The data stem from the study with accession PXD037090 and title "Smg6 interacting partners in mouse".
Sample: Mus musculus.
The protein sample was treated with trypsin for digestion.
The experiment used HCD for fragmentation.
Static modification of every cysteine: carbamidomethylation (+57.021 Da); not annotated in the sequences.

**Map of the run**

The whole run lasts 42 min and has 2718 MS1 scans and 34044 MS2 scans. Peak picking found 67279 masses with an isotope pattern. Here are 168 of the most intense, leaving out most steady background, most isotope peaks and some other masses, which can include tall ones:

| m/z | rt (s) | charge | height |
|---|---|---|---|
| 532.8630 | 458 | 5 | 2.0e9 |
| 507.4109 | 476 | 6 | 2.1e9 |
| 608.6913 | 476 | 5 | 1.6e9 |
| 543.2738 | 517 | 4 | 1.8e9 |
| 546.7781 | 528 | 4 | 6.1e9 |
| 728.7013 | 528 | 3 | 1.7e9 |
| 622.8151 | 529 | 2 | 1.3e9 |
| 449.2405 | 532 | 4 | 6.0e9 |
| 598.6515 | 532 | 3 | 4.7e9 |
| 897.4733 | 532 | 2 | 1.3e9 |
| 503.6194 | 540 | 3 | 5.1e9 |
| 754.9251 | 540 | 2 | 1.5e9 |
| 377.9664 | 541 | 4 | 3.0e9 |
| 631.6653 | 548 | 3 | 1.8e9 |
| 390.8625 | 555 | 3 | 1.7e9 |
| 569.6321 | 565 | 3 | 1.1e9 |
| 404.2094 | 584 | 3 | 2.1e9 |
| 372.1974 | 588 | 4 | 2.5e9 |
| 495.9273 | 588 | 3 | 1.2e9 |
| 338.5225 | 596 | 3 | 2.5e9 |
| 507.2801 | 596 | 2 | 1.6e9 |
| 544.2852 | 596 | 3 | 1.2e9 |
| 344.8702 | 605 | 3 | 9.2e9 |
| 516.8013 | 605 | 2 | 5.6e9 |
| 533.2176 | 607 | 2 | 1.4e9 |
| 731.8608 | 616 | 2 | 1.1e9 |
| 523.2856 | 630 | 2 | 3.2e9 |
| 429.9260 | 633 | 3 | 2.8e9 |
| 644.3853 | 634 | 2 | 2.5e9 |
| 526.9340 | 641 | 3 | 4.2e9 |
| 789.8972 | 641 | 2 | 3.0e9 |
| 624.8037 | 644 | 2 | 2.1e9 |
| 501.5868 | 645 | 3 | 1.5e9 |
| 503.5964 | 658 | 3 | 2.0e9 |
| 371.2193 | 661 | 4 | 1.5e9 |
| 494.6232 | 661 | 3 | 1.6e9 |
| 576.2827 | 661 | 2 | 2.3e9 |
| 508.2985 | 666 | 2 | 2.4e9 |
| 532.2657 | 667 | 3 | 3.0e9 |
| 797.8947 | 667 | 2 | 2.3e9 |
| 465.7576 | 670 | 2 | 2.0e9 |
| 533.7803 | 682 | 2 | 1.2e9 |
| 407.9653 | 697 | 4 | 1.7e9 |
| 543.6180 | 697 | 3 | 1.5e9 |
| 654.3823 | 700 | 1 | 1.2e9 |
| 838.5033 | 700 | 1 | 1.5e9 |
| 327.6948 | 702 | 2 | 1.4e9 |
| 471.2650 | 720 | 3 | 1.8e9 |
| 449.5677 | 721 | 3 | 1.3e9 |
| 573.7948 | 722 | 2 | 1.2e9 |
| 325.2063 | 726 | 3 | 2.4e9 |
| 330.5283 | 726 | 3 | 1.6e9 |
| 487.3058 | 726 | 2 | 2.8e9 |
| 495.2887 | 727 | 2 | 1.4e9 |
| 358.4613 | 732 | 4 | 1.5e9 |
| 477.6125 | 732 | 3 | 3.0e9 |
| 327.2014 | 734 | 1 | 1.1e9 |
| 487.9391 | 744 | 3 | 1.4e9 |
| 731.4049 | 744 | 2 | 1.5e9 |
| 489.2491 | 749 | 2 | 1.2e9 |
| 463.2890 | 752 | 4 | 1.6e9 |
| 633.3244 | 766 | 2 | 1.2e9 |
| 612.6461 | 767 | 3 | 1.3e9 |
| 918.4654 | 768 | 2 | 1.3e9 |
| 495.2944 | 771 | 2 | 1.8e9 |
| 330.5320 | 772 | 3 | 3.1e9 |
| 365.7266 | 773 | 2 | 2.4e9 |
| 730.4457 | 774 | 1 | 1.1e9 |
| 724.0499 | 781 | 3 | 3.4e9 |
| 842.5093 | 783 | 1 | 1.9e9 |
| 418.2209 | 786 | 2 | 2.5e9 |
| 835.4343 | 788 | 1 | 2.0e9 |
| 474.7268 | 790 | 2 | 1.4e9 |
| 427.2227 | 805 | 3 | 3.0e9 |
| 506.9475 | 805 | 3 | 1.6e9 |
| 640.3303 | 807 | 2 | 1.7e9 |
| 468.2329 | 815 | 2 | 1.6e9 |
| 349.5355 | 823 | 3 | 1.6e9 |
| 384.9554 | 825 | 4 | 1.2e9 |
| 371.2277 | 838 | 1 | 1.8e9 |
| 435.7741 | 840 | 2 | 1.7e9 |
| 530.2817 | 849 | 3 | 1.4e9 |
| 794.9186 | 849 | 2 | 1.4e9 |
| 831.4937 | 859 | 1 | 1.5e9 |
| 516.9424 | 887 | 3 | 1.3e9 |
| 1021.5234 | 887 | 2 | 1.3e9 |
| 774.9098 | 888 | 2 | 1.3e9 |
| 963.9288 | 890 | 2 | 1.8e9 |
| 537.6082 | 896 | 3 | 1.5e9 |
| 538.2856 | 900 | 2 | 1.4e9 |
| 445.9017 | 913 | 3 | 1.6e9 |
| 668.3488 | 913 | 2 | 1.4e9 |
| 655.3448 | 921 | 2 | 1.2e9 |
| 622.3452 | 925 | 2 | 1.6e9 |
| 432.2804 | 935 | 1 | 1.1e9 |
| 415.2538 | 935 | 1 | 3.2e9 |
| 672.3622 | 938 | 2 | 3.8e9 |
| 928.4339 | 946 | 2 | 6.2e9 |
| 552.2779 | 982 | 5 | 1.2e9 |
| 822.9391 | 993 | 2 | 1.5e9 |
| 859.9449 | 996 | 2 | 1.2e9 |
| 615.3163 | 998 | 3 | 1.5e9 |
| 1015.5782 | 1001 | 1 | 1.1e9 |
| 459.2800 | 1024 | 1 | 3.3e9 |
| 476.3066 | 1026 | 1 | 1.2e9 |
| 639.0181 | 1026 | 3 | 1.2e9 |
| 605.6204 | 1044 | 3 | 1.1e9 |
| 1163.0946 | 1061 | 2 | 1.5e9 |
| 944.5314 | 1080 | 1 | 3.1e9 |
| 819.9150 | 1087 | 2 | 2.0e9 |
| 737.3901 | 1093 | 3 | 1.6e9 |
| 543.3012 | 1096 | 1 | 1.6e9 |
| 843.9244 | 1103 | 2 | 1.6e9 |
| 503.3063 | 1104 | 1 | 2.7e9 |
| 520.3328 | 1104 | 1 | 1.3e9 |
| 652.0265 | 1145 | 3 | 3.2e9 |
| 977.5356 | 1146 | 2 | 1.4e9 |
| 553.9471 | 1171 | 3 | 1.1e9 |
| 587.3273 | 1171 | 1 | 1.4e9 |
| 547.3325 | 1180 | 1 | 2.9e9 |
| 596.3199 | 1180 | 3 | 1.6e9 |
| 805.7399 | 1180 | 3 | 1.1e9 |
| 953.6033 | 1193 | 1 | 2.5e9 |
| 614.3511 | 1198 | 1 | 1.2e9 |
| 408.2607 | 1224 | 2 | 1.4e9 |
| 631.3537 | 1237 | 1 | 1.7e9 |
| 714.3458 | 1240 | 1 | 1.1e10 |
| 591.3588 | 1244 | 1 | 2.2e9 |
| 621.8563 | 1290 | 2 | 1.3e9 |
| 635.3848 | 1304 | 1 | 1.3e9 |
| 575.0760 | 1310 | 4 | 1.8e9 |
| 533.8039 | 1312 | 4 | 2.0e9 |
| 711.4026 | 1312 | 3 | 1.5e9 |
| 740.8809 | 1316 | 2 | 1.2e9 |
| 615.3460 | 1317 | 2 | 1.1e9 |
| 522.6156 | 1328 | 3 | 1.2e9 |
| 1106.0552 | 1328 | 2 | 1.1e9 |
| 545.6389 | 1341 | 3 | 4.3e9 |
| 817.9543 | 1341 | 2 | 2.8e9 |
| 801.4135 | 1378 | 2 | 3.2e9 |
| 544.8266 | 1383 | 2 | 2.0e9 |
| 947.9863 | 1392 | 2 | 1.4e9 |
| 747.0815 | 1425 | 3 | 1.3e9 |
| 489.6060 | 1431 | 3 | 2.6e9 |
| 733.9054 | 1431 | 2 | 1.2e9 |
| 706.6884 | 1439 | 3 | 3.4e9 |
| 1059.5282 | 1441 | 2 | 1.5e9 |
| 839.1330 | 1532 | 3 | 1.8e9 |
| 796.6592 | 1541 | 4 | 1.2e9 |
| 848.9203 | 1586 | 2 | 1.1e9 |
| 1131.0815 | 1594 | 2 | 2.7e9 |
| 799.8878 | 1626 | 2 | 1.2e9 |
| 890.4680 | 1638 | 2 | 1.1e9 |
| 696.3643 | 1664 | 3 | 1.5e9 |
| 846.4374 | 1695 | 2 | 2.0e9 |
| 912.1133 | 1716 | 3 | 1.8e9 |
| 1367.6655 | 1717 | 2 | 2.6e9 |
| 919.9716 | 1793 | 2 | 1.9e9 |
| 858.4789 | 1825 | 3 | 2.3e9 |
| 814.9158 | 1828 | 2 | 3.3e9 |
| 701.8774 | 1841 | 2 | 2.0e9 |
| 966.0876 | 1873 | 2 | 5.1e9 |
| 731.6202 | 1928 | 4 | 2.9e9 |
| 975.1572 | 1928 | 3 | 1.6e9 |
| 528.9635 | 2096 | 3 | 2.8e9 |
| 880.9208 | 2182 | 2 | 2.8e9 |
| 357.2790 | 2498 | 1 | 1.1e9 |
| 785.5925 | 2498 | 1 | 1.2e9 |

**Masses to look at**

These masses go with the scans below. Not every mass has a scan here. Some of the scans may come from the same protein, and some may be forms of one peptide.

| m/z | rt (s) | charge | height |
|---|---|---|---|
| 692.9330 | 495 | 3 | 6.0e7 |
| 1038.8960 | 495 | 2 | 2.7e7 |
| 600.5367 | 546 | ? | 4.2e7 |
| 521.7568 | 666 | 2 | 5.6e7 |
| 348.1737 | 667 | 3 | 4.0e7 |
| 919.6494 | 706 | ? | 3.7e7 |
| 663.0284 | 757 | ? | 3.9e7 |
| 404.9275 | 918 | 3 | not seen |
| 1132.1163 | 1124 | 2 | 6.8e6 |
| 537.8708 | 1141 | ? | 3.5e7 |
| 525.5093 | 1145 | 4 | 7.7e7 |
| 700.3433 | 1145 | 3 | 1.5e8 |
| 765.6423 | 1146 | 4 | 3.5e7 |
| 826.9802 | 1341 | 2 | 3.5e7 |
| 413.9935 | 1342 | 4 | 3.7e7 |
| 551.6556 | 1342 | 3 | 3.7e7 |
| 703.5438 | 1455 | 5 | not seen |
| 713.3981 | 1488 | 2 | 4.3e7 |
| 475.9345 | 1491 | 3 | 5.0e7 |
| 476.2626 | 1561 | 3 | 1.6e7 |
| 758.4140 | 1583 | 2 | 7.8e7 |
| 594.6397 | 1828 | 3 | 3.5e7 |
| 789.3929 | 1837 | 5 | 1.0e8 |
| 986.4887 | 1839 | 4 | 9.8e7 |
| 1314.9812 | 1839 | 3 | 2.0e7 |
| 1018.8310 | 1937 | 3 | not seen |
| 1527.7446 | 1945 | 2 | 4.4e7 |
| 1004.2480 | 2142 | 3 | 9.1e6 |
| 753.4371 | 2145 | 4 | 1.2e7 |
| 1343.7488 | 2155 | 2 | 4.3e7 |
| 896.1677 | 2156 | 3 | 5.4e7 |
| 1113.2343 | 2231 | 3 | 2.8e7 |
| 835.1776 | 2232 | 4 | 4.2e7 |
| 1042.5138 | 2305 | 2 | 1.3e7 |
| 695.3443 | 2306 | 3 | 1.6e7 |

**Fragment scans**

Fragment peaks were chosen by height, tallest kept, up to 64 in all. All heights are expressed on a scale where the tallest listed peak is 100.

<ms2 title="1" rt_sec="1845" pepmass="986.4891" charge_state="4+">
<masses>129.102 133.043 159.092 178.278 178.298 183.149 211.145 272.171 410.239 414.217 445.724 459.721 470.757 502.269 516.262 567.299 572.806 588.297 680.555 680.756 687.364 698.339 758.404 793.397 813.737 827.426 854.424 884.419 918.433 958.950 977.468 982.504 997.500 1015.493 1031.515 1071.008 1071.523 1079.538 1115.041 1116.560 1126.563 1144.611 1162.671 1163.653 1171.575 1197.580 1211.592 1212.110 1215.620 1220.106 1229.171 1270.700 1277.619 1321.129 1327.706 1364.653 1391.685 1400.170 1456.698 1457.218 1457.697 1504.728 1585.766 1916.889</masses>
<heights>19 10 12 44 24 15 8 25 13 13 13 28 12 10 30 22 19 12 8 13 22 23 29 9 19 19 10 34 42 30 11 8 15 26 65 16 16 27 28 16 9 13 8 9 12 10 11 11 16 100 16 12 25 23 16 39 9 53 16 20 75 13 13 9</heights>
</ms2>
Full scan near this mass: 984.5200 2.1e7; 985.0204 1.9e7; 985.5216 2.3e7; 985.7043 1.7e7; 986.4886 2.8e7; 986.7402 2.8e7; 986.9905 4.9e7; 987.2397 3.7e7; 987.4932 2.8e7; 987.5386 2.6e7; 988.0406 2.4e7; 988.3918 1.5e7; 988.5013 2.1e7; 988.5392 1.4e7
Leading candidate: VGSKSEVACLLASSDPLAQISEDKPYAELWMGTHPR
Probability correct: 0.99
Assignments: 129.10: a(2), 133.04: immonium C(cam), 159.09: immonium W, 183.15: int PL-CO, 211.15: int PL, 272.17: y(2), 410.24: int PLAQ, 459.72: b(9)^2, 516.26: b(10)^2, 567.30: y(5), 572.81: b(11)^2, 588.30: b(6), 687.36: b(7), 698.34: y(6), 758.40: b(8), 793.40: y(13)^2, 813.74: y(21)^3, 884.42: y(7), 918.43: b(9), 958.95: y(16)^2, 997.50: y(8), 1015.49: y(17)^2, 1031.52: b(10), 1071.01: y(18)-NH3^2, 1115.04: y(19)^2, 1144.61: b(11), 1171.58: y(20)^2, 1197.58: y(10), 1211.59: y(21)-NH3^2, 1220.11: y(21)^2, 1277.62: y(22)^2, 1321.13: y(23)^2, 1364.65: y(24)^2, 1400.17: y(25)^2, 1456.70: y(26)^2, 1457.70: y(12), 1504.73: b(15), 1916.89: y(16)

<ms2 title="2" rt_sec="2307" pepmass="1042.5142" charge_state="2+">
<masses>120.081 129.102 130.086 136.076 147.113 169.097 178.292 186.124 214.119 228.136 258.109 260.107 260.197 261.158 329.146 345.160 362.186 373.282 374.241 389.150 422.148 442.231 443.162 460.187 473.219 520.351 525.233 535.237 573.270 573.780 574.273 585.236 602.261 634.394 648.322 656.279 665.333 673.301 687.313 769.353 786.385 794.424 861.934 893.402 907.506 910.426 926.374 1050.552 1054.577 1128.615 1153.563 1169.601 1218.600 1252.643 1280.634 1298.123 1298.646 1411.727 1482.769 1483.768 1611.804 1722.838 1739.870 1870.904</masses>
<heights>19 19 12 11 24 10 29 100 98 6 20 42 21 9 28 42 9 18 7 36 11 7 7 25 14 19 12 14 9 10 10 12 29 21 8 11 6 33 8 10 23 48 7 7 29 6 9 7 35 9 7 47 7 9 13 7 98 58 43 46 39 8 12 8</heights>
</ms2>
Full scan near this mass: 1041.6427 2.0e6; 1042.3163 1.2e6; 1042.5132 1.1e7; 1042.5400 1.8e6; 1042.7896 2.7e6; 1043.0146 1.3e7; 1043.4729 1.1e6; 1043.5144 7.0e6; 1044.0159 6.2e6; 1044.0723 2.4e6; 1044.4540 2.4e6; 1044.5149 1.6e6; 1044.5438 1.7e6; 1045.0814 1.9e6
Leading candidate: NVMQEAIEDFLCNFLIK
Probability correct: 0.99
Assignments: 120.08: immonium F, 129.10: y(1)-H2O, 130.09: y(1)-NH3, 147.11: y(1), 186.12: a(2), 214.12: b(2), 258.11: int QE, 260.11: int MQ, 260.20: y(2), 261.16: int FL, 329.15: int QEA, 345.16: b(3), 373.28: y(3), 374.24: int FLI, 389.15: int MQE, 422.15: int CNF, 442.23: int QEAI, 460.19: int MQEA, 473.22: b(4), 520.35: y(4), 535.24: int FLCN, 585.24: b(5)-NH3, 602.26: b(5), 634.39: y(5), 673.30: b(6), 769.35: b(7)-NH3, 786.39: b(7), 794.42: y(6), 907.51: y(7), 1054.58: y(8), 1169.60: y(9), 1280.63: y(10)-H2O, 1298.65: y(10), 1411.73: y(11), 1482.77: y(12), 1483.77: y(12) isotope, 1611.80: y(13), 1722.84: y(14)-NH3, 1739.87: y(14), 1870.90: y(15)

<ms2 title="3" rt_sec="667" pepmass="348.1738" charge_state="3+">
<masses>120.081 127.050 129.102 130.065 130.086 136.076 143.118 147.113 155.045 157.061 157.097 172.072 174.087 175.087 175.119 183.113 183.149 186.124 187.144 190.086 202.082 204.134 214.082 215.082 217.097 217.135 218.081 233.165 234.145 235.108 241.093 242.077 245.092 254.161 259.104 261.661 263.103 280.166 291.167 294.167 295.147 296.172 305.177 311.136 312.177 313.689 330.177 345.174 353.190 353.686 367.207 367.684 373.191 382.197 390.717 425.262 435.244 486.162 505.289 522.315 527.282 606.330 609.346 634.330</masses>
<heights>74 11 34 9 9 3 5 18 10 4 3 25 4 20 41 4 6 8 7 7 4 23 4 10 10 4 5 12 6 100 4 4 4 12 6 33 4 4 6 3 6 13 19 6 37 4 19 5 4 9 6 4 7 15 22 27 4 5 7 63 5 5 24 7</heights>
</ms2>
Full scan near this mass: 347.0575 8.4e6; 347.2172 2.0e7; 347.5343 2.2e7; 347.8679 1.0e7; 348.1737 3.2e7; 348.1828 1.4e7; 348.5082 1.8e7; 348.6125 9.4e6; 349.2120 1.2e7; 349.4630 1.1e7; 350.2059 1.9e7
Leading candidate: DFGNSPLHR
Probability correct: 0.99
Assignments: 120.08: immonium F, 172.07: int GN, 174.09: int NS-CO, 175.12: y(1), 202.08: int NS, 235.11: a(2), 241.09: int GNS-H2O, 245.09: b(2)-H2O, 259.10: int GNS, 261.66: y(4)^2, 263.10: b(2), 294.17: y(2)-H2O, 296.17: y(5)-H2O^2, 305.18: y(5)^2, 312.18: y(2), 353.19: y(6)-H2O^2, 353.69: y(6)-NH3^2, 382.20: y(7)-NH3^2, 425.26: y(3), 505.29: y(4)-NH3, 522.32: y(4), 609.35: y(5)

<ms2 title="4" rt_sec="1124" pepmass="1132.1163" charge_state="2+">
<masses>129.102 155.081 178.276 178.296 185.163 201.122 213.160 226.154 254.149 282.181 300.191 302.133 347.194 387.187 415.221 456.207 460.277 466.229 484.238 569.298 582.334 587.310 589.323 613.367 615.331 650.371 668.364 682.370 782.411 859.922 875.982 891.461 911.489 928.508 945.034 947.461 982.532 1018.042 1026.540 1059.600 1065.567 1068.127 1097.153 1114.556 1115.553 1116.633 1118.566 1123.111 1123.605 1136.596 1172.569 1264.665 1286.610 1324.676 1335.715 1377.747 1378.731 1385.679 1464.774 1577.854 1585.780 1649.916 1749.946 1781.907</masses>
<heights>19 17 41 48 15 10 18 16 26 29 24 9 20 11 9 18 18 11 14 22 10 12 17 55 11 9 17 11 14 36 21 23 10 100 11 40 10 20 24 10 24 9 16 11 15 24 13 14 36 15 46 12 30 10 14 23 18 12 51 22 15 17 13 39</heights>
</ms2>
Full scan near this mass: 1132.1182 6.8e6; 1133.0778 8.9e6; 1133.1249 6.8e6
Leading candidate: VLSVDTALSIQAHPNKELAEK
Probability correct: 0.99
Assignments: 129.10: y(1)-H2O, 185.16: a(2), 213.16: b(2), 282.18: b(3)-H2O, 300.19: b(3), 302.13: int SVD, 347.19: y(3), 387.19: int VDTA, 415.22: int LSVD, 460.28: y(4), 589.32: y(5), 615.33: b(6), 668.36: b(13)^2, 911.49: y(8)-NH3, 928.51: y(8), 982.53: y(18)^2, 1065.57: y(9), 1123.11: precursor-H2O^2, 1123.61: precursor-NH3^2, 1136.60: y(10), 1264.67: y(11), 1335.72: b(13), 1377.75: y(12), 1464.77: y(13), 1577.85: y(14), 1749.95: y(16)

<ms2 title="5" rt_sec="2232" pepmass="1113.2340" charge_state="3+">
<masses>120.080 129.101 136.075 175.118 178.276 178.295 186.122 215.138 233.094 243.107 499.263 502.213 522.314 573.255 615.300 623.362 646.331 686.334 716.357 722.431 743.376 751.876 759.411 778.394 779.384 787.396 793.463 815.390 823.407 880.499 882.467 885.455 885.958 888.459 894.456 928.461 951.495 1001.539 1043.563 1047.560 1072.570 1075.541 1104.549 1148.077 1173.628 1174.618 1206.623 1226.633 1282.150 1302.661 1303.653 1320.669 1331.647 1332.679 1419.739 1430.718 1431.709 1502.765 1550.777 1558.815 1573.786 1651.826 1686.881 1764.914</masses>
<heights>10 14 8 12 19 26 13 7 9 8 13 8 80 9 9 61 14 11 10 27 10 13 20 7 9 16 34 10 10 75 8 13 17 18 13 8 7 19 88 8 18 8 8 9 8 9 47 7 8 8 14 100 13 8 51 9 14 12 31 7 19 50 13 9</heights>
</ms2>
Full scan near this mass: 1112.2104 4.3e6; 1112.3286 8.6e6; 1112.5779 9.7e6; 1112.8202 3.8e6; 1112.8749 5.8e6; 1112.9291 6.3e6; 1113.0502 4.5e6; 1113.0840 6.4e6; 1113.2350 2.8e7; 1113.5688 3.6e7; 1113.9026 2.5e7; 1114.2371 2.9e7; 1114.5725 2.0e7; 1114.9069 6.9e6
Leading candidate: GKNQAFLELATEEAAITMVNYYSAVTPHLR
Probability correct: 0.99
Assignments: 120.08: immonium F, 136.08: immonium Y, 175.12: y(1), 186.12: b(2), 215.14: int IT, 233.09: int TM, 243.11: int NQ, 499.26: b(5), 522.31: y(4), 623.36: y(5), 646.33: b(6), 716.36: b(13)^2, 722.43: y(6), 751.88: b(14)^2, 759.41: b(7), 778.39: b(15)-H2O^2, 787.40: b(15)^2, 793.46: y(7), 880.50: y(8), 885.46: b(17)-H2O^2, 885.96: b(17)-NH3^2, 888.46: b(8), 894.46: b(17)^2, 1001.54: b(9), 1043.56: y(9), 1072.57: b(10), 1148.08: b(21)^2, 1173.63: b(11), 1206.62: y(10), 1302.66: b(12), 1303.65: y(11)-NH3, 1320.67: y(11), 1419.74: y(12), 1431.71: b(13), 1502.77: b(14), 1550.78: y(13), 1573.79: b(15), 1651.83: y(14), 1686.88: b(16), 1764.91: y(15)

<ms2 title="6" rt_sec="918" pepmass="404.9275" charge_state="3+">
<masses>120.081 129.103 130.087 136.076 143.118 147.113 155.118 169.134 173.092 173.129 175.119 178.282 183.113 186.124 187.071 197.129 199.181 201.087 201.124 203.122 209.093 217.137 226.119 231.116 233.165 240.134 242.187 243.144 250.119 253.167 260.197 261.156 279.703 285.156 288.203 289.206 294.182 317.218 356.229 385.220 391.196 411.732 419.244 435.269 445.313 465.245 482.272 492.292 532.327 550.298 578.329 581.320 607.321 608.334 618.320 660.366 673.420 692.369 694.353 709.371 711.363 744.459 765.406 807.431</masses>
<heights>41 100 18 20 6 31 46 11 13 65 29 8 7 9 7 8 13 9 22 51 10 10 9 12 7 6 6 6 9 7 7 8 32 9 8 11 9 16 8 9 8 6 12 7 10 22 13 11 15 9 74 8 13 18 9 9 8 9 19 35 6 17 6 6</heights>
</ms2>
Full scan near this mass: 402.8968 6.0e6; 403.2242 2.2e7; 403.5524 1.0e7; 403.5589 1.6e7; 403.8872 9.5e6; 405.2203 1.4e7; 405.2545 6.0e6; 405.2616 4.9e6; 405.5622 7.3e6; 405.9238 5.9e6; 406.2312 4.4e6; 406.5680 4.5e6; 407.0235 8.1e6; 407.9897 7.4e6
Leading candidate: NKLIADLKGLK
Probability correct: 0.99
Assignments: 129.10: y(1)-H2O, 130.09: y(1)-NH3, 147.11: y(1), 226.12: b(2)-NH3, 242.19: y(2)-H2O, 243.14: b(2), 260.20: y(2), 279.70: y(5)^2, 317.22: y(3), 356.23: b(3), 445.31: y(4), 673.42: y(6), 744.46: y(7)

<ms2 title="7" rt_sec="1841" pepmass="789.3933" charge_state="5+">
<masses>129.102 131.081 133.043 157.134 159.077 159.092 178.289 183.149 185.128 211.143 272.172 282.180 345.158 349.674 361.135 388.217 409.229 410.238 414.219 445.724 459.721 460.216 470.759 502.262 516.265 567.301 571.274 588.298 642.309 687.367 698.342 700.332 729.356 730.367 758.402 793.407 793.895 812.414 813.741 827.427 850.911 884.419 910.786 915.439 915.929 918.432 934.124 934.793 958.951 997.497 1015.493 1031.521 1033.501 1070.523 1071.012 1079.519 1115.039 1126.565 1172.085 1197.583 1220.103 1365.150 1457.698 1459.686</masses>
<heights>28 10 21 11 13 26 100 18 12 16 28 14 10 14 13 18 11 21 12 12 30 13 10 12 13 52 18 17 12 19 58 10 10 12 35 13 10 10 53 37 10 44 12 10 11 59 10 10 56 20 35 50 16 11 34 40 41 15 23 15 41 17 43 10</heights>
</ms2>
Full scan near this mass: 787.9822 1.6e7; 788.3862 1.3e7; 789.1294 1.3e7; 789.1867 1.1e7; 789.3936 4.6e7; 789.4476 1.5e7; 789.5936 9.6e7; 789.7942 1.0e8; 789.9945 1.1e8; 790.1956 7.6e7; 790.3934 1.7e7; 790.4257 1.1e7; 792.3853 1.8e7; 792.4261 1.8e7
Same neutral mass as scan 1, at another charge and at about the same time. Shared peaks include scan 1's y(10), y(12), y(13)^2, y(16)^2, y(17)^2, y(19)^2, y(21)^2 and y(21)^3.
Leading candidate: VGSKSEVACLLASSDPLAQISEDKPYAELWMGTHPR
Probability correct: 0.99
Assignments: 129.10: a(2), 131.08: int AS-CO, 133.04: immonium C(cam), 157.13: int LA-CO, 159.08: int AS, 159.09: immonium W, 183.15: int PL-CO, 185.13: int LA, 211.14: int PL, 272.17: y(2), 282.18: int PLA, 345.16: int ACL, 349.67: y(6)^2, 361.14: int ASSD, 409.23: y(3), 410.24: int PLAQ, 459.72: b(9)^2, 516.27: b(10)^2, 567.30: y(5), 571.27: b(6)-NH3, 588.30: b(6), 687.37: b(7), 698.34: y(6), 729.36: y(12)^2, 758.40: b(8), 793.41: y(13)^2, 813.74: y(21)^3, 850.91: y(14)^2, 884.42: y(7), 915.44: y(15)^2, 918.43: b(9), 958.95: y(16)^2, 997.50: y(8), 1015.49: y(17)^2, 1031.52: b(10), 1070.52: y(18)-H2O^2, 1071.01: y(18)-NH3^2, 1079.52: y(18)^2, 1115.04: y(19)^2, 1197.58: y(10), 1220.10: y(21)^2, 1365.15: b(26)-NH3^2, 1457.70: y(12)

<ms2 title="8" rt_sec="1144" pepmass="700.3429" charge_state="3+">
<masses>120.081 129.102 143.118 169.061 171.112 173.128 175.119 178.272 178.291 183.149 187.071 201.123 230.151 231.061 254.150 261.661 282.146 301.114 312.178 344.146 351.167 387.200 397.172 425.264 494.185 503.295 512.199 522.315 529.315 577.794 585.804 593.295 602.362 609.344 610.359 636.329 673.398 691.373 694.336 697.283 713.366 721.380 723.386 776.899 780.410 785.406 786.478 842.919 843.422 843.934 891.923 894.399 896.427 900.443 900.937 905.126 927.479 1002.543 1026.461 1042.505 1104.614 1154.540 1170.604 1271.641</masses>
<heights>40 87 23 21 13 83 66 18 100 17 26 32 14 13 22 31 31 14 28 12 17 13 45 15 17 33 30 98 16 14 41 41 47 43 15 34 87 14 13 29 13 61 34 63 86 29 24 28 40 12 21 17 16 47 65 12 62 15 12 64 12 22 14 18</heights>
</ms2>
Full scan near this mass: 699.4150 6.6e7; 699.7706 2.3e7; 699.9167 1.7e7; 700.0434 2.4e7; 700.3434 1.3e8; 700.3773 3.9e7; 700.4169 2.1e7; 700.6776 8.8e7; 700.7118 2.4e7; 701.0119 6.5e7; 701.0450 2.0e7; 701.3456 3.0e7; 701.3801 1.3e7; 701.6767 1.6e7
Relative to scan 3, the neutral mass is about 1056.51 Da heavier. The peaks in common include scan 3's y(1), y(2), y(3), y(4), y(4)^2 and y(5).
Leading candidate: EGLDDQGLTKDFGNSPLHR
Probability correct: 0.99
Assignments: 120.08: immonium F, 143.12: int GL-CO, 169.06: b(2)-H2O, 171.11: int GL, 175.12: y(1), 187.07: b(2), 230.15: int TK, 231.06: int DD, 261.66: y(4)^2, 282.15: b(3)-H2O, 301.11: int DQG, 312.18: y(2), 344.15: int LDD, 397.17: b(4)-H2O, 425.26: y(3), 512.20: b(5)-H2O, 522.32: y(4), 585.80: y(10)^2, 609.34: y(5), 636.33: y(11)^2, 694.34: precursor-H2O^3, 697.28: b(7)-H2O, 721.38: y(13)^2, 723.39: y(6), 776.90: y(14)-NH3^2, 780.41: y(7), 785.41: y(14)^2, 842.92: y(15)^2, 843.42: y(15)^2 isotope, 891.92: y(16)-NH3^2, 900.44: y(16)^2, 900.94: y(16)^2 isotope, 927.48: y(8), 1042.51: y(9), 1154.54: b(11)-H2O, 1170.60: y(10), 1271.64: y(11)
Another precursor seems to contribute: SLETEHKAVTSEIAVLQSR [z=3] - 201.12: b(2), 503.30: y(4), 602.36: y(5), 673.40: y(6), 786.48: y(7)

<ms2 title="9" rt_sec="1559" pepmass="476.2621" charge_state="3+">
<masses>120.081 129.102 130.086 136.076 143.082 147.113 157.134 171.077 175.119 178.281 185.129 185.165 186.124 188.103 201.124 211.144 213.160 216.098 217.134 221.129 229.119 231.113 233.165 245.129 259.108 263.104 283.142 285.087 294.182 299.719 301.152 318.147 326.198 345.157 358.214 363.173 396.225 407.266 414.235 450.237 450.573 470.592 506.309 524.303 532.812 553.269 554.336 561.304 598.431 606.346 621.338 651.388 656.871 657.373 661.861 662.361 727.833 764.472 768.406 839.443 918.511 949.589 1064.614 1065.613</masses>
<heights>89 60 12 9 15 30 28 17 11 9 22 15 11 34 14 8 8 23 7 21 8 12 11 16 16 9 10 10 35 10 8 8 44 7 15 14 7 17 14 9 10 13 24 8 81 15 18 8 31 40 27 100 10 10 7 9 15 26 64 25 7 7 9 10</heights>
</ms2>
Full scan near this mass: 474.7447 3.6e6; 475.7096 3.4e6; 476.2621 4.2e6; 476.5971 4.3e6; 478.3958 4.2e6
Leading candidate: NTFN[+0.9840]GKLPFLFK
Probability correct: 0.99
Assignments: 120.08: immonium F, 129.10: y(1)-H2O, 130.09: y(1)-NH3, 147.11: y(1), 186.12: int GK, 188.10: a(2), 211.14: int LP, 216.10: b(2), 217.13: int PF-CO, 245.13: int PF, 263.10: int FN[+0.9840], 294.18: y(2), 301.15: int N[+0.9840]GK, 326.20: y(5)^2, 345.16: b(3)-H2O, 358.21: int LPF, 407.27: y(3), 414.24: int N[+0.9840]GKL, 470.59: precursor-NH3^3, 524.30: y(9)-NH3^2, 532.81: y(9)^2, 554.34: y(4), 606.35: y(10)^2, 651.39: y(5), 656.87: y(11)^2, 657.37: y(11)^2 isotope, 764.47: y(6), 949.59: y(8), 1064.61: y(9), 1065.61: y(9) isotope

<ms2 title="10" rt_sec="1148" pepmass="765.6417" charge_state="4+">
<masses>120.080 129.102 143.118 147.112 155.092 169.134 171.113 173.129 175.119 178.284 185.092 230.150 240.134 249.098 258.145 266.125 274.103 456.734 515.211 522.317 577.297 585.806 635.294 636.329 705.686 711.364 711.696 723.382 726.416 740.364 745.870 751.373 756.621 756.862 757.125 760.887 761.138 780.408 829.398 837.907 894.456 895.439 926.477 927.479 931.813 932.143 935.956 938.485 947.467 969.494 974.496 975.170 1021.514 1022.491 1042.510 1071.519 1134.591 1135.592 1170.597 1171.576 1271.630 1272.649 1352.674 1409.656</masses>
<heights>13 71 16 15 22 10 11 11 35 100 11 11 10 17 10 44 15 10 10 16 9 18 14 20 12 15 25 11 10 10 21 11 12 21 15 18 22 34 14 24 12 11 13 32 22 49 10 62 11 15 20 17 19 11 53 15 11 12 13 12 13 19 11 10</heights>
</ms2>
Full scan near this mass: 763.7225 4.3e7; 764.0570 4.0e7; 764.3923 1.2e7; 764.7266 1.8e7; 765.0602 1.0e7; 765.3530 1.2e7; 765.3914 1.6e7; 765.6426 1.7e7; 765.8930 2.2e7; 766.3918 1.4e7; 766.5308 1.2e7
Leading candidate: HQTVQLPREGLDDQGLTKDFGNSPLHR selected as M+1
Probability correct: 0.90
Assignments: 120.08: immonium F, 175.12: y(1), 249.10: b(2)-NH3, 266.13: b(2), 522.32: y(4), 577.30: y(10)-NH3^2, 585.81: y(10)^2, 636.33: y(11)^2, 711.36: b(19)^3, 711.70: b(19)^3 isotope, 723.38: y(6), 760.89: precursor-H2O^4, 761.14: precursor-NH3^4, 780.41: y(7), 829.40: b(15)-NH3^2, 837.91: b(15)^2, 894.46: b(16)^2, 927.48: y(8), 931.81: y(25)^3, 932.14: y(25)^3 isotope, 935.96: b(17)-H2O^2, 974.50: y(26)^3, 1042.51: y(9), 1170.60: y(10), 1271.63: y(11)

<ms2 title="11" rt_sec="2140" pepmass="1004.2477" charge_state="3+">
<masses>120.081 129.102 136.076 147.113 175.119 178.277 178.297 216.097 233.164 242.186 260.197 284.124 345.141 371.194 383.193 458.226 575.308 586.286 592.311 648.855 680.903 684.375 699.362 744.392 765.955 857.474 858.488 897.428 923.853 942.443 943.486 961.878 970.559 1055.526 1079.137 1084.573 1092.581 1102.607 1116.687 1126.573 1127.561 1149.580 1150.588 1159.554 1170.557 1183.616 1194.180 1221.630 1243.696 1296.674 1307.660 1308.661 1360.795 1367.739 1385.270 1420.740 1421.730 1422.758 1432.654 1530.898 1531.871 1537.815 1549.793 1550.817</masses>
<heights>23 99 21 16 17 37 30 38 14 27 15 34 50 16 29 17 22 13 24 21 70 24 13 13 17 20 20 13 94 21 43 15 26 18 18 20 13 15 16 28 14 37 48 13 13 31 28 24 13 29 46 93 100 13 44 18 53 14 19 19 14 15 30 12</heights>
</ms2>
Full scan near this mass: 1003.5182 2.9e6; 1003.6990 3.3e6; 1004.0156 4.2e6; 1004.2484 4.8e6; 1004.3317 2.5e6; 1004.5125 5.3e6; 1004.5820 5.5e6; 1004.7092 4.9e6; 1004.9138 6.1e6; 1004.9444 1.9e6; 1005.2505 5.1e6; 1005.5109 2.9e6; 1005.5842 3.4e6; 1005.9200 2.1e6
Leading candidate: KLPGEVTETEVIALGLPFGKVTNILMLK
Probability correct: 0.90
Assignments: 120.08: immonium F, 129.10: y(1)-H2O, 147.11: y(1), 242.19: b(2), 260.20: y(2), 284.12: int PGE, 383.19: int PGEV, 592.31: b(11)^2, 648.86: b(12)^2, 680.90: y(12)^2, 684.38: b(13)^2, 765.96: y(14)^2, 923.85: y(26)^3, 1079.14: y(20)^2, 1116.69: y(10), 1183.62: b(11), 1194.18: y(22)^2, 1243.70: y(23)^2, 1360.80: y(12), 1367.74: b(13), 1385.27: y(26)^2, 1530.90: y(14)
Another precursor seems to contribute: SQELQISAGFQELSLAER [z=2] - 175.12: y(1), 216.10: b(2), 345.14: b(3), 458.23: b(4), 586.29: b(5), 699.36: b(6), 1149.58: y(10), 1307.66: y(12), 1420.74: y(13)

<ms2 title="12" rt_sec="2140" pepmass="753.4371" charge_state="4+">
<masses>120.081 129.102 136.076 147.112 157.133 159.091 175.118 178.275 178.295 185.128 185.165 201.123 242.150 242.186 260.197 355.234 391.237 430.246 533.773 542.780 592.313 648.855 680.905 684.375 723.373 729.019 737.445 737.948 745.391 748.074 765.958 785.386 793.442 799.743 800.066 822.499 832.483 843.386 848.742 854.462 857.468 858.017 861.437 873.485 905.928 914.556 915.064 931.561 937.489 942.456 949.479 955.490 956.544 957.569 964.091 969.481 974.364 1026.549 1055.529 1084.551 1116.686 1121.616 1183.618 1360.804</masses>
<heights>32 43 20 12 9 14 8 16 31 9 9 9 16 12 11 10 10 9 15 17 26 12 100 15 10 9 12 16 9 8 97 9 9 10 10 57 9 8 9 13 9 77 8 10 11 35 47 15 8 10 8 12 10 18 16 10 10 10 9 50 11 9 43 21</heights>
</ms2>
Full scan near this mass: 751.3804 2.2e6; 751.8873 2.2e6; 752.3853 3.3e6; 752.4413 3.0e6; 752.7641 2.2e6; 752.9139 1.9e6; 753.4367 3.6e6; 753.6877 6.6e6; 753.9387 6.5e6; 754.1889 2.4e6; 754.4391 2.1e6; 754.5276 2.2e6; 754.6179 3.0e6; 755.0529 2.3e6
The same neutral mass as scan 11, in a different charge state and at about the same time. Recurring here: that scan's b(12)^2, b(13)^2, y(1), y(2), y(10), y(12), y(12)^2 and y(14)^2.
Leading candidate: KLPGEVTETEVIALGLPFGKVTNILMLK
Probability correct: 0.99
Assignments: 120.08: immonium F, 129.10: y(1)-H2O, 147.11: y(1), 157.13: int IA-CO, 185.13: int IA, 201.12: int VT, 242.15: int ALG, 242.19: b(2), 260.20: y(2), 355.23: int IALG, 391.24: y(3), 430.25: int PFGK, 533.77: b(10)-H2O^2, 542.78: b(10)^2, 592.31: b(11)^2, 648.86: b(12)^2, 680.91: y(12)^2, 684.38: b(13)^2, 737.45: y(13)^2, 737.95: y(13)^2 isotope, 765.96: y(14)^2, 822.50: y(15)^2, 854.46: b(8), 858.02: y(16)^2, 914.56: y(17)^2, 915.06: y(17)^2 isotope, 931.56: y(8), 937.49: b(9)-H2O, 964.09: y(18)^2, 1084.55: b(10), 1116.69: y(10), 1183.62: b(11), 1360.80: y(12)

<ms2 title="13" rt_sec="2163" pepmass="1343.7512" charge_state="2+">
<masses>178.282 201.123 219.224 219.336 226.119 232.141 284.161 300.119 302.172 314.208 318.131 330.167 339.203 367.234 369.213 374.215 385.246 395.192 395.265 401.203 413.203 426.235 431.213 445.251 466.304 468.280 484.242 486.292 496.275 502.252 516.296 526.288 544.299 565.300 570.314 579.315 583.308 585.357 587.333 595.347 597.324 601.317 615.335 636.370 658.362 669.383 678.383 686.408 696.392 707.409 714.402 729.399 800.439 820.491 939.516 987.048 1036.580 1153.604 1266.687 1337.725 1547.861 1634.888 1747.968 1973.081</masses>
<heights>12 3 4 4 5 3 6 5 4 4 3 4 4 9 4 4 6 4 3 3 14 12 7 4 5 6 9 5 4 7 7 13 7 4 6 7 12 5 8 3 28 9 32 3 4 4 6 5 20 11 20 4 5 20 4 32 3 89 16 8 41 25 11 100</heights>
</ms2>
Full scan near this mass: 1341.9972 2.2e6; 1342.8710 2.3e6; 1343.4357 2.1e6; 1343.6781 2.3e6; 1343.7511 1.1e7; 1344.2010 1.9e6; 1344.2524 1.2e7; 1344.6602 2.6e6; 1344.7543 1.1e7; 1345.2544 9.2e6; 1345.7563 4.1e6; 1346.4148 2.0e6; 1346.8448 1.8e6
Leading candidate: ETSLLAVPGALSPLAIPNAAAAAAAAAAGR
Probability correct: 0.99
Assignments: 201.12: int SL, 226.12: int PGA, 232.14: y(2), 284.16: int TSL-H2O, 300.12: b(3)-H2O, 302.17: int TSL, 314.21: int SLL, 318.13: b(3), 339.20: int PGAL, 369.21: int ALSP, 374.22: y(4), 385.25: int SLLA, 395.27: int PLAI, 413.20: b(4)-H2O, 426.24: int PGALS, 431.21: b(4), 445.25: y(5), 516.30: y(6), 526.29: b(5)-H2O, 544.30: b(5), 587.33: y(7), 597.32: b(6)-H2O, 615.34: b(6), 658.36: y(8), 686.41: a(7), 696.39: b(7)-H2O, 714.40: b(7), 729.40: y(9), 800.44: y(10), 939.52: b(10), 987.05: y(23)^2, 1036.58: y(24)^2, 1153.60: y(14), 1266.69: y(15), 1337.73: y(16), 1547.86: y(18), 1634.89: y(19), 1747.97: y(20), 1973.08: y(23)

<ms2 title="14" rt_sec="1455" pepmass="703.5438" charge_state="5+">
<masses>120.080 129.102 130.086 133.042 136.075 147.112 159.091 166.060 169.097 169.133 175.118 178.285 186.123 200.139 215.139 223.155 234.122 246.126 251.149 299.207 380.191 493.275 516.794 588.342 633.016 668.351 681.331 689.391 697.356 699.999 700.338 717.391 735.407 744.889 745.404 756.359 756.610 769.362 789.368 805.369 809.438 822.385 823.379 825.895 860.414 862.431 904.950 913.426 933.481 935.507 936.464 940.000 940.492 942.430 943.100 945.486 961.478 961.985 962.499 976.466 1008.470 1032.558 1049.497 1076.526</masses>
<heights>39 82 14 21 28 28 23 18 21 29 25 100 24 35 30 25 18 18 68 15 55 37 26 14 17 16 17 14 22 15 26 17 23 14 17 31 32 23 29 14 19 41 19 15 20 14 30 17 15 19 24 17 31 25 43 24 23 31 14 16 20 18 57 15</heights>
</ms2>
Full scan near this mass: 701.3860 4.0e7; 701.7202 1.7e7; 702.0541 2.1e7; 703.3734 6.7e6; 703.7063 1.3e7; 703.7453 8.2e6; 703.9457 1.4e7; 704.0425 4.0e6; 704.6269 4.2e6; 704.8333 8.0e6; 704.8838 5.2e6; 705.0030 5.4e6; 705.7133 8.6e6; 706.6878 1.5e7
Leading candidate: LHELPVSCIVMHPCRDYLISCSEDRLWK
Probability correct: 0.90
Assignments: 129.10: y(1)-H2O, 130.09: y(1)-NH3, 133.04: immonium C(cam), 136.08: immonium Y, 147.11: y(1), 159.09: immonium W, 223.16: a(2), 251.15: b(2), 380.19: b(3), 493.28: b(4), 689.39: b(6), 700.00: y(16)^3, 700.34: y(16)^3 isotope, 717.39: y(5), 789.37: y(18)^3, 805.37: int PCRDYL, 822.39: y(19)^3, 913.43: y(21)^3, 933.48: y(7), 936.46: b(8), 942.43: y(22)^3, 1049.50: y(16)^2

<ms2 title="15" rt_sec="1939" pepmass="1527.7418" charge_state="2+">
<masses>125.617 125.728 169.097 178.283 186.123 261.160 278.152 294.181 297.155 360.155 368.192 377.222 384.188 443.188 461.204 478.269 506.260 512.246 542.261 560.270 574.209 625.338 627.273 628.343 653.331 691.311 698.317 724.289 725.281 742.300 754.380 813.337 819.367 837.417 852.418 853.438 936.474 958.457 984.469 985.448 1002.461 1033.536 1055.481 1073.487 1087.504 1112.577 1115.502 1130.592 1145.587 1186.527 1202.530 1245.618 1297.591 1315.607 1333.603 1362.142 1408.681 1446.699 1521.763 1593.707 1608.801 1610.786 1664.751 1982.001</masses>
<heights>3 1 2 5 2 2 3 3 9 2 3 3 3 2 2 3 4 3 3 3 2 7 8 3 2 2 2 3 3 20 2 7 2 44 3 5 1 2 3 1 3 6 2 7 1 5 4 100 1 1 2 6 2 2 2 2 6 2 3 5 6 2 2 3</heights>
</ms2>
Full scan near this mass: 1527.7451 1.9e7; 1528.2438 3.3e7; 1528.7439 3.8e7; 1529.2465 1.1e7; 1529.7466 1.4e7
Leading candidate: LFAPAQSQDDPYLSIYDPPVPDFTVMK
Probability correct: 0.99
Assignments: 169.10: int AP, 261.16: b(2), 278.15: y(2), 294.18: int PPV, 297.16: int PAQ, 360.16: int PDF, 368.19: int APAQ, 377.22: y(3), 384.19: int PAQS, 461.20: int PDFT, 478.27: y(4), 506.26: int PPVPD, 512.25: int PAQSQ, 560.27: int PDFTV, 625.34: y(5), 627.27: int PAQSQD, 628.34: b(6), 653.33: int PPVPDF, 691.31: int PDFTVM, 837.42: y(7), 936.47: y(8), 958.46: b(9), 1033.54: y(9), 1055.48: b(10)-H2O, 1073.49: b(10), 1112.58: y(10)-H2O, 1130.59: y(10), 1245.62: y(11), 1315.61: b(12)-H2O, 1333.60: b(12), 1362.14: y(24)^2, 1408.68: y(12), 1446.70: b(13), 1521.76: y(13), 1608.80: y(14), 1982.00: y(17)

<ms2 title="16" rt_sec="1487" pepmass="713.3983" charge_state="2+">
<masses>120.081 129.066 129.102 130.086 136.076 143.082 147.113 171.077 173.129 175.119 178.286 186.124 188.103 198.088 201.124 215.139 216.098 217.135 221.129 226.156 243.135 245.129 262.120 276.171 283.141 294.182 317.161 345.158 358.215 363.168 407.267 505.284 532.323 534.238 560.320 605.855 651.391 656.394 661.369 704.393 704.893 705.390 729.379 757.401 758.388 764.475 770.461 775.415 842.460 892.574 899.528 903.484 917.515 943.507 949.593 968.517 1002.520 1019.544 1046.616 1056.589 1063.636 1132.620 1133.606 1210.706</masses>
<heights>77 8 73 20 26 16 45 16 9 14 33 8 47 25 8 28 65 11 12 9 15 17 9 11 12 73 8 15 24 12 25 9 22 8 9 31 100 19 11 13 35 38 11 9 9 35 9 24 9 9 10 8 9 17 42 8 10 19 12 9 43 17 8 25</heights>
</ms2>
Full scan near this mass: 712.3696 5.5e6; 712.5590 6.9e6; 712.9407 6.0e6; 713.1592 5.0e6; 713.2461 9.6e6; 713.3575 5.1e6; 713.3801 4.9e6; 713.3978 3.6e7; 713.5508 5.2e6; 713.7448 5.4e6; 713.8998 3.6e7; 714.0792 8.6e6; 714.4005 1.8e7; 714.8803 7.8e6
Relative to scan 9, this peptide measures about 0.98 Da lighter. The peaks in common include that scan's b(2), y(1), y(2), y(3), y(5), y(6) and y(8). Moved by the same mass, divided by the ion's charge: that scan's y(9) to 1063.64, y(9)^2 to 532.32, y(10)^2 to 605.86.
Leading candidate: NTFNGKLPFLFK
Probability correct: 0.99
Assignments: 120.08: immonium F, 129.10: y(1)-H2O, 130.09: y(1)-NH3, 147.11: y(1), 186.12: int GK, 188.10: a(2), 198.09: b(2)-H2O, 216.10: b(2), 217.14: int PF-CO, 245.13: int PF, 262.12: int FN, 276.17: y(2)-H2O, 294.18: y(2), 345.16: b(3)-H2O, 358.22: int LPF, 363.17: b(3), 407.27: y(3), 505.28: int PFLF, 532.32: y(9)^2, 534.24: b(5), 605.86: y(10)^2, 651.39: y(5), 704.39: precursor-H2O^2, 704.89: precursor-NH3^2, 705.39: precursor-NH3^2 isotope, 757.40: b(7)-H2O, 758.39: b(7)-NH3, 764.48: y(6), 775.42: b(7), 892.57: y(7), 949.59: y(8), 1002.52: b(9)-NH3, 1019.54: b(9), 1046.62: y(9)-NH3, 1063.64: y(9), 1132.62: b(10), 1210.71: y(10)

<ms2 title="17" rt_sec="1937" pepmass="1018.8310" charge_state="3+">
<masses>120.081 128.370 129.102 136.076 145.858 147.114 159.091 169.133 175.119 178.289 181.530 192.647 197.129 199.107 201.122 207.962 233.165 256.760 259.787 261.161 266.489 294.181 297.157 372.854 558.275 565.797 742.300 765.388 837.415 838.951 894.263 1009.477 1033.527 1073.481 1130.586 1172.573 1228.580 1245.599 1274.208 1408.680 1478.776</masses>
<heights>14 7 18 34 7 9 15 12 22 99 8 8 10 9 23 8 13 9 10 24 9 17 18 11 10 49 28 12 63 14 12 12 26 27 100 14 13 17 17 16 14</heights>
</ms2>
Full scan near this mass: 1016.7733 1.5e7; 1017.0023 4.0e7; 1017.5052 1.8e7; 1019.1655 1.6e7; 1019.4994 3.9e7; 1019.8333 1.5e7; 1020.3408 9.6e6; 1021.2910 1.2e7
The same neutral mass as scan 15, at another charge and at about the same time. Shared peaks include scan 15's b(2), b(10), y(7), y(9), y(10), y(11) and y(12).
Leading candidate: LFAPAQSQDDPYLSIYDPPVPDFTVMK
Probability correct: 0.90
Assignments: 120.08: immonium F, 129.10: y(1)-H2O, 136.08: immonium Y, 147.11: y(1), 169.13: int PV-CO, 197.13: int PV, 201.12: int LS, 233.17: a(2), 261.16: b(2), 294.18: int PPV, 297.16: int PAQ, 565.80: y(10)^2, 837.42: y(7), 1033.53: y(9), 1073.48: b(10), 1130.59: y(10), 1228.58: y(11)-NH3, 1245.60: y(11), 1408.68: y(12)

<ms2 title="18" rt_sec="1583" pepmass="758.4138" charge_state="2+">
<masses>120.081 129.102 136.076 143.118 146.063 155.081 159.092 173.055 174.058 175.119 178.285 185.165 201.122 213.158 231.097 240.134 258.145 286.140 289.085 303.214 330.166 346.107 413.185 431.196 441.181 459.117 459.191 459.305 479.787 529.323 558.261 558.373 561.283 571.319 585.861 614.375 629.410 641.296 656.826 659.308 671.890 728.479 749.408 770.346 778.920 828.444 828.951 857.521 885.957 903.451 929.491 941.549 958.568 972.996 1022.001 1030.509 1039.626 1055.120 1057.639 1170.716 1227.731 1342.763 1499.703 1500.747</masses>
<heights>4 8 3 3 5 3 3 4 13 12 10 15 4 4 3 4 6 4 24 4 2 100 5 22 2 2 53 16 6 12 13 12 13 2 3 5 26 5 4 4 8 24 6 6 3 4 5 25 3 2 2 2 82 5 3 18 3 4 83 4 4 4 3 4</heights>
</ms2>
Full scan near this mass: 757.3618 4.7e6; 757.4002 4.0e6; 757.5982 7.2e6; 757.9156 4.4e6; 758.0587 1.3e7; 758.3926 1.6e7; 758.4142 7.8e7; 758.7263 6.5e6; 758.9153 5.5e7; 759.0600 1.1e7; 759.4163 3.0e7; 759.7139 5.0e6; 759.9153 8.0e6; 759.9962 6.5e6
Leading candidate: [+42.0106]-MDGIVTEVAVGVKR
Probability correct: 0.99
Assignments: 146.06: a(1), 173.06: int DG, 174.06: b(1), 175.12: y(1), 185.17: int IV-CO, 201.12: int VT, 213.16: int IV, 231.10: int TE, 286.14: int DGI, 289.09: b(2), 303.21: y(2), 330.17: int VTE, 346.11: b(3), 431.20: a(4), 441.18: b(4)-H2O, 459.19: b(4), 459.31: y(4), 479.79: y(9)^2, 529.32: y(10)^2, 558.26: b(5), 558.37: y(5), 585.86: y(11)^2, 614.38: y(12)^2, 629.41: y(6), 641.30: b(6)-H2O, 659.31: b(6), 671.89: y(13)^2, 728.48: y(7), 749.41: precursor-H2O^2, 770.35: b(7)-H2O, 857.52: y(8), 941.55: y(9)-NH3, 958.57: y(9), 1039.63: y(10)-H2O, 1057.64: y(10), 1170.72: y(11), 1227.73: y(12), 1342.76: y(13)

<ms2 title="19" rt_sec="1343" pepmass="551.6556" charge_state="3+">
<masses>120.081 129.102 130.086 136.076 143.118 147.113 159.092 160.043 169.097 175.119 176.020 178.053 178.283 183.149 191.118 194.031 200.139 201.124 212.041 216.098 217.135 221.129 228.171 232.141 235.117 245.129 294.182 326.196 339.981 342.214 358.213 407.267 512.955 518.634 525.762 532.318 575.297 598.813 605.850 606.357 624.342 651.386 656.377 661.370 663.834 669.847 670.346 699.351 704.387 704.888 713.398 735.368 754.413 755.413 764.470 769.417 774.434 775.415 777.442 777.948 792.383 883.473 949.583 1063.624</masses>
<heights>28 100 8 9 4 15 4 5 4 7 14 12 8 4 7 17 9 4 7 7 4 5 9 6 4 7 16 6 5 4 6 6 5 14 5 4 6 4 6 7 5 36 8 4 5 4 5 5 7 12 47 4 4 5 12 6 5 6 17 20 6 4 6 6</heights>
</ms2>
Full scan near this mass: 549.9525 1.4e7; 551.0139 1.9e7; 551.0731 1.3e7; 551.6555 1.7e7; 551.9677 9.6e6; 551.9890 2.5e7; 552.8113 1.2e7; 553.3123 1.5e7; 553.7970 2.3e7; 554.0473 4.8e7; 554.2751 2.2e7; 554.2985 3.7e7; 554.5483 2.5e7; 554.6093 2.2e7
Relative to scan 16, this peptide measures about 227.16 Da heavier. The peaks in common include scan 16's y(2), y(3), y(5), y(6), y(8), y(9), y(9)^2 and y(10)^2.
Leading candidate: VKNTFNGKLPFLFK
Probability correct: 0.99
Assignments: 120.08: immonium F, 129.10: y(1)-H2O, 130.09: y(1)-NH3, 147.11: y(1), 228.17: b(2), 294.18: y(2), 326.20: y(5)^2, 342.21: b(3), 358.21: int LPF, 407.27: y(3), 518.63: y(13)^3, 532.32: y(9)^2, 605.85: y(10)^2, 606.36: y(10)^2 isotope, 651.39: y(5), 656.38: y(11)^2, 704.39: y(12)-H2O^2, 704.89: y(12)-NH3^2, 713.40: y(12)^2, 764.47: y(6), 777.44: y(13)^2, 777.95: y(13)^2 isotope, 949.58: y(8), 1063.62: y(9)

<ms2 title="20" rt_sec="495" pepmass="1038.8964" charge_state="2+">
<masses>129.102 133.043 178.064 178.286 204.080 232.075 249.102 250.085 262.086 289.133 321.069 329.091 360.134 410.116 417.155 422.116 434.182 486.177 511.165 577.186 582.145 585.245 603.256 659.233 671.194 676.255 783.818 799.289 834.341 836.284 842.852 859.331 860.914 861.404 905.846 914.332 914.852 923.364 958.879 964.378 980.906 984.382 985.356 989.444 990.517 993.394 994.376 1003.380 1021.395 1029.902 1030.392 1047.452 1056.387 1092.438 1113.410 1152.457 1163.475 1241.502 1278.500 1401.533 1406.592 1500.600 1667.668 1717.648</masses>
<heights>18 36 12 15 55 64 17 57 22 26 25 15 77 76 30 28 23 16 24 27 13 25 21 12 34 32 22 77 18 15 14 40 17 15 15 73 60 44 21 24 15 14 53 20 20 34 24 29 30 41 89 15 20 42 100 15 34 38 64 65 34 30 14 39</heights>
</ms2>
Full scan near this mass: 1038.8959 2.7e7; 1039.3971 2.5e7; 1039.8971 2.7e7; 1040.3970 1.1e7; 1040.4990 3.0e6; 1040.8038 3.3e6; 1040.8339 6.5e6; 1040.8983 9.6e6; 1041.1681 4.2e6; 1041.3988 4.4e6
Leading candidate: CAQGCVCKGAADKCTCCA
Probability correct: 0.99
Assignments: 133.04: a(1), 204.08: a(2), 232.08: b(2), 250.09: y(2), 262.09: int CT, 289.13: int CK, 321.07: int CC, 360.13: b(3), 410.12: y(3), 417.16: b(4), 422.12: int CTC, 511.17: y(4), 577.19: b(5), 582.15: int CTCC, 659.23: b(6)-NH3, 671.19: y(5), 676.26: b(6), 783.82: b(14)^2, 799.29: y(6), 834.34: b(15)^2, 836.28: b(7), 859.33: y(15)^2, 905.85: b(16)-NH3^2, 914.85: y(16)-NH3^2, 923.36: y(16)^2, 958.88: y(17)^2, 964.38: b(8), 985.36: y(8), 994.38: b(17)^2, 1003.38: b(9)-H2O, 1021.40: b(9), 1030.39: precursor-NH3^2, 1056.39: y(9), 1092.44: b(10), 1113.41: y(10), 1163.48: b(11), 1241.50: y(11), 1278.50: b(12), 1401.53: y(12), 1406.59: b(13), 1500.60: y(13), 1667.67: b(15), 1717.65: y(15)

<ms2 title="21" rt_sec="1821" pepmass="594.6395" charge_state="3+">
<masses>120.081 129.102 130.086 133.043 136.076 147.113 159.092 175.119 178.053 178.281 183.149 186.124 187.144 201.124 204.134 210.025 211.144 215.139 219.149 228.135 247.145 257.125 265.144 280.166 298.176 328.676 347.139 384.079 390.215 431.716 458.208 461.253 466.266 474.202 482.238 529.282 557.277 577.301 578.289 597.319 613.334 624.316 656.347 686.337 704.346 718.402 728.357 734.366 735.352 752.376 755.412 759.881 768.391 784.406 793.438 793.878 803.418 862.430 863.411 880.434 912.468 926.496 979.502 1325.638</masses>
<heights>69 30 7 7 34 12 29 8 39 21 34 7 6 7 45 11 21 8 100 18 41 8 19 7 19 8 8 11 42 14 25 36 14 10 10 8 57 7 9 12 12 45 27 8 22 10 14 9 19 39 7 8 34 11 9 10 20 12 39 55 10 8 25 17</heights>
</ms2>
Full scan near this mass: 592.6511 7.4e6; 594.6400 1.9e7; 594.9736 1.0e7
Leading candidate: VFPLSCVVQQYAWGK
Probability correct: 0.99
Assignments: 120.08: immonium F, 129.10: y(1)-H2O, 130.09: y(1)-NH3, 133.04: immonium C(cam), 136.08: immonium Y, 147.11: y(1), 159.09: immonium W, 183.15: int PL-CO, 186.12: y(2)-H2O, 201.12: int LS, 204.13: y(2), 211.14: int PL, 219.15: a(2), 228.14: int VQ, 247.15: b(2), 257.13: int QQ, 280.17: int PLS-H2O, 298.18: int PLS, 347.14: int SCV, 390.22: y(3), 458.21: int PLSC, 461.25: y(4), 557.28: int PLSCV, 624.32: y(5), 656.35: int PLSCVV, 686.34: b(6)-H2O, 704.35: b(6), 735.35: y(6)-NH3, 752.38: y(6), 759.88: y(13)-NH3^2, 768.39: y(13)^2, 803.42: b(7), 863.41: y(7)-NH3, 880.43: y(7), 979.50: y(8), 1325.64: y(11)

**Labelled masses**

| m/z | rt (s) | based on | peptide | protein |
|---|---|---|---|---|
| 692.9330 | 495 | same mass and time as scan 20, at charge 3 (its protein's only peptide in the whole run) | CAQGCVCKGAADKCTCCA | Mt1 (rests on one peptide) |
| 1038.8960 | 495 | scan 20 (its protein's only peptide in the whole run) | CAQGCVCKGAADKCTCCA | Mt1 (rests on one peptide) |
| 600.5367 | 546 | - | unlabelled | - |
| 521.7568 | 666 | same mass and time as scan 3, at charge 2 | DFGNSPLHR | Ptbp2 |
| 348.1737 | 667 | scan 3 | DFGNSPLHR | Ptbp2 |
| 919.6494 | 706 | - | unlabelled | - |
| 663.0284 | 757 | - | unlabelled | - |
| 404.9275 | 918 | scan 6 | NKLIADLKGLK | Spag16 |
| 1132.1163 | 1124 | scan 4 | VLSVDTALSIQAHPNKELAEK | Mpi |
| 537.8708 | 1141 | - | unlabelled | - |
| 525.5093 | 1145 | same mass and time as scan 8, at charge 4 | EGLDDQGLTKDFGNSPLHR | Ptbp2 |
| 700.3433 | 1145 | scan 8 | EGLDDQGLTKDFGNSPLHR | Ptbp2 |
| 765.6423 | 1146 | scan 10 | HQTVQLPREGLDDQGLTKDFGNSPLHR selected as M+1 | Ptbp2 |
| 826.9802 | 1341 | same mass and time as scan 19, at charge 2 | VKNTFNGKLPFLFK | Mpi |
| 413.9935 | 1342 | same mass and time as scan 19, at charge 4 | VKNTFNGKLPFLFK | Mpi |
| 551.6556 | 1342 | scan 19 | VKNTFNGKLPFLFK | Mpi |
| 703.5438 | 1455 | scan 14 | LHELPVSCIVMHPCRDYLISCSEDRLWK | Spag16 |
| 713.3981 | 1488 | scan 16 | NTFNGKLPFLFK | Mpi |
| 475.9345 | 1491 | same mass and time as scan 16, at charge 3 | NTFNGKLPFLFK | Mpi |
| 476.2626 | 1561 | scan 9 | NTFN[+0.9840]GKLPFLFK | Mpi |
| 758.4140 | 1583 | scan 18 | [+42.0106]-MDGIVTEVAVGVKR | Ptbp2 |
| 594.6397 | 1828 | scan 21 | VFPLSCVVQQYAWGK | Mpi |
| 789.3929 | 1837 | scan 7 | VGSKSEVACLLASSDPLAQISEDKPYAELWMGTHPR | Mpi |
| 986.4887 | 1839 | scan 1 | VGSKSEVACLLASSDPLAQISEDKPYAELWMGTHPR | Mpi |
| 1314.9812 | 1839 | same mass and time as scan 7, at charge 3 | VGSKSEVACLLASSDPLAQISEDKPYAELWMGTHPR | Mpi |
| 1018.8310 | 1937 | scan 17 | LFAPAQSQDDPYLSIYDPPVPDFTVMK | Mpi |
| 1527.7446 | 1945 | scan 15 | LFAPAQSQDDPYLSIYDPPVPDFTVMK | Mpi |
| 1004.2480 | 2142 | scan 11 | KLPGEVTETEVIALGLPFGKVTNILMLK | Ptbp2 |
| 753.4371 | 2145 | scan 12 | KLPGEVTETEVIALGLPFGKVTNILMLK | Ptbp2 |
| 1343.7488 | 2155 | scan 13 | ETSLLAVPGALSPLAIPNAAAAAAAAAAGR | Ptbp2 |
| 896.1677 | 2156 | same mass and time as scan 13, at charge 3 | ETSLLAVPGALSPLAIPNAAAAAAAAAAGR | Ptbp2 |
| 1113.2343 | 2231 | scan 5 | GKNQAFLELATEEAAITMVNYYSAVTPHLR | Ptbp2 |
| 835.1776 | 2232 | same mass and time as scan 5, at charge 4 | GKNQAFLELATEEAAITMVNYYSAVTPHLR | Ptbp2 |
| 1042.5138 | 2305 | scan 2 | NVMQEAIEDFLCNFLIK | Spag16 |
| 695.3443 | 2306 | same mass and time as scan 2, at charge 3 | NVMQEAIEDFLCNFLIK | Spag16 |

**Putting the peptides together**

- Scans 1, 4, 7, 9, 15, 16, 17, 19 and 21: 6 peptides of Mannose-6-phosphate isomerase (Mpi, Q924M7). These scans cover residues 6-56, 86-120 and 323-349 of its 423 residues.
- Scans 2, 6 and 14: 3 peptides of Sperm-associated antigen 16 protein (Spag16, Q8K450). These scans cover residues 97-113, 201-211 and 358-385 of its 639 residues.
- Scans 3, 5, 8, 10, 11, 12, 13 and 18: 7 peptides of Polypyrimidine tract-binding protein 2 (Ptbp2, Q91Z31). These scans cover residues 1-14, 65-122, 297-326 and 412-438 of its 531 residues.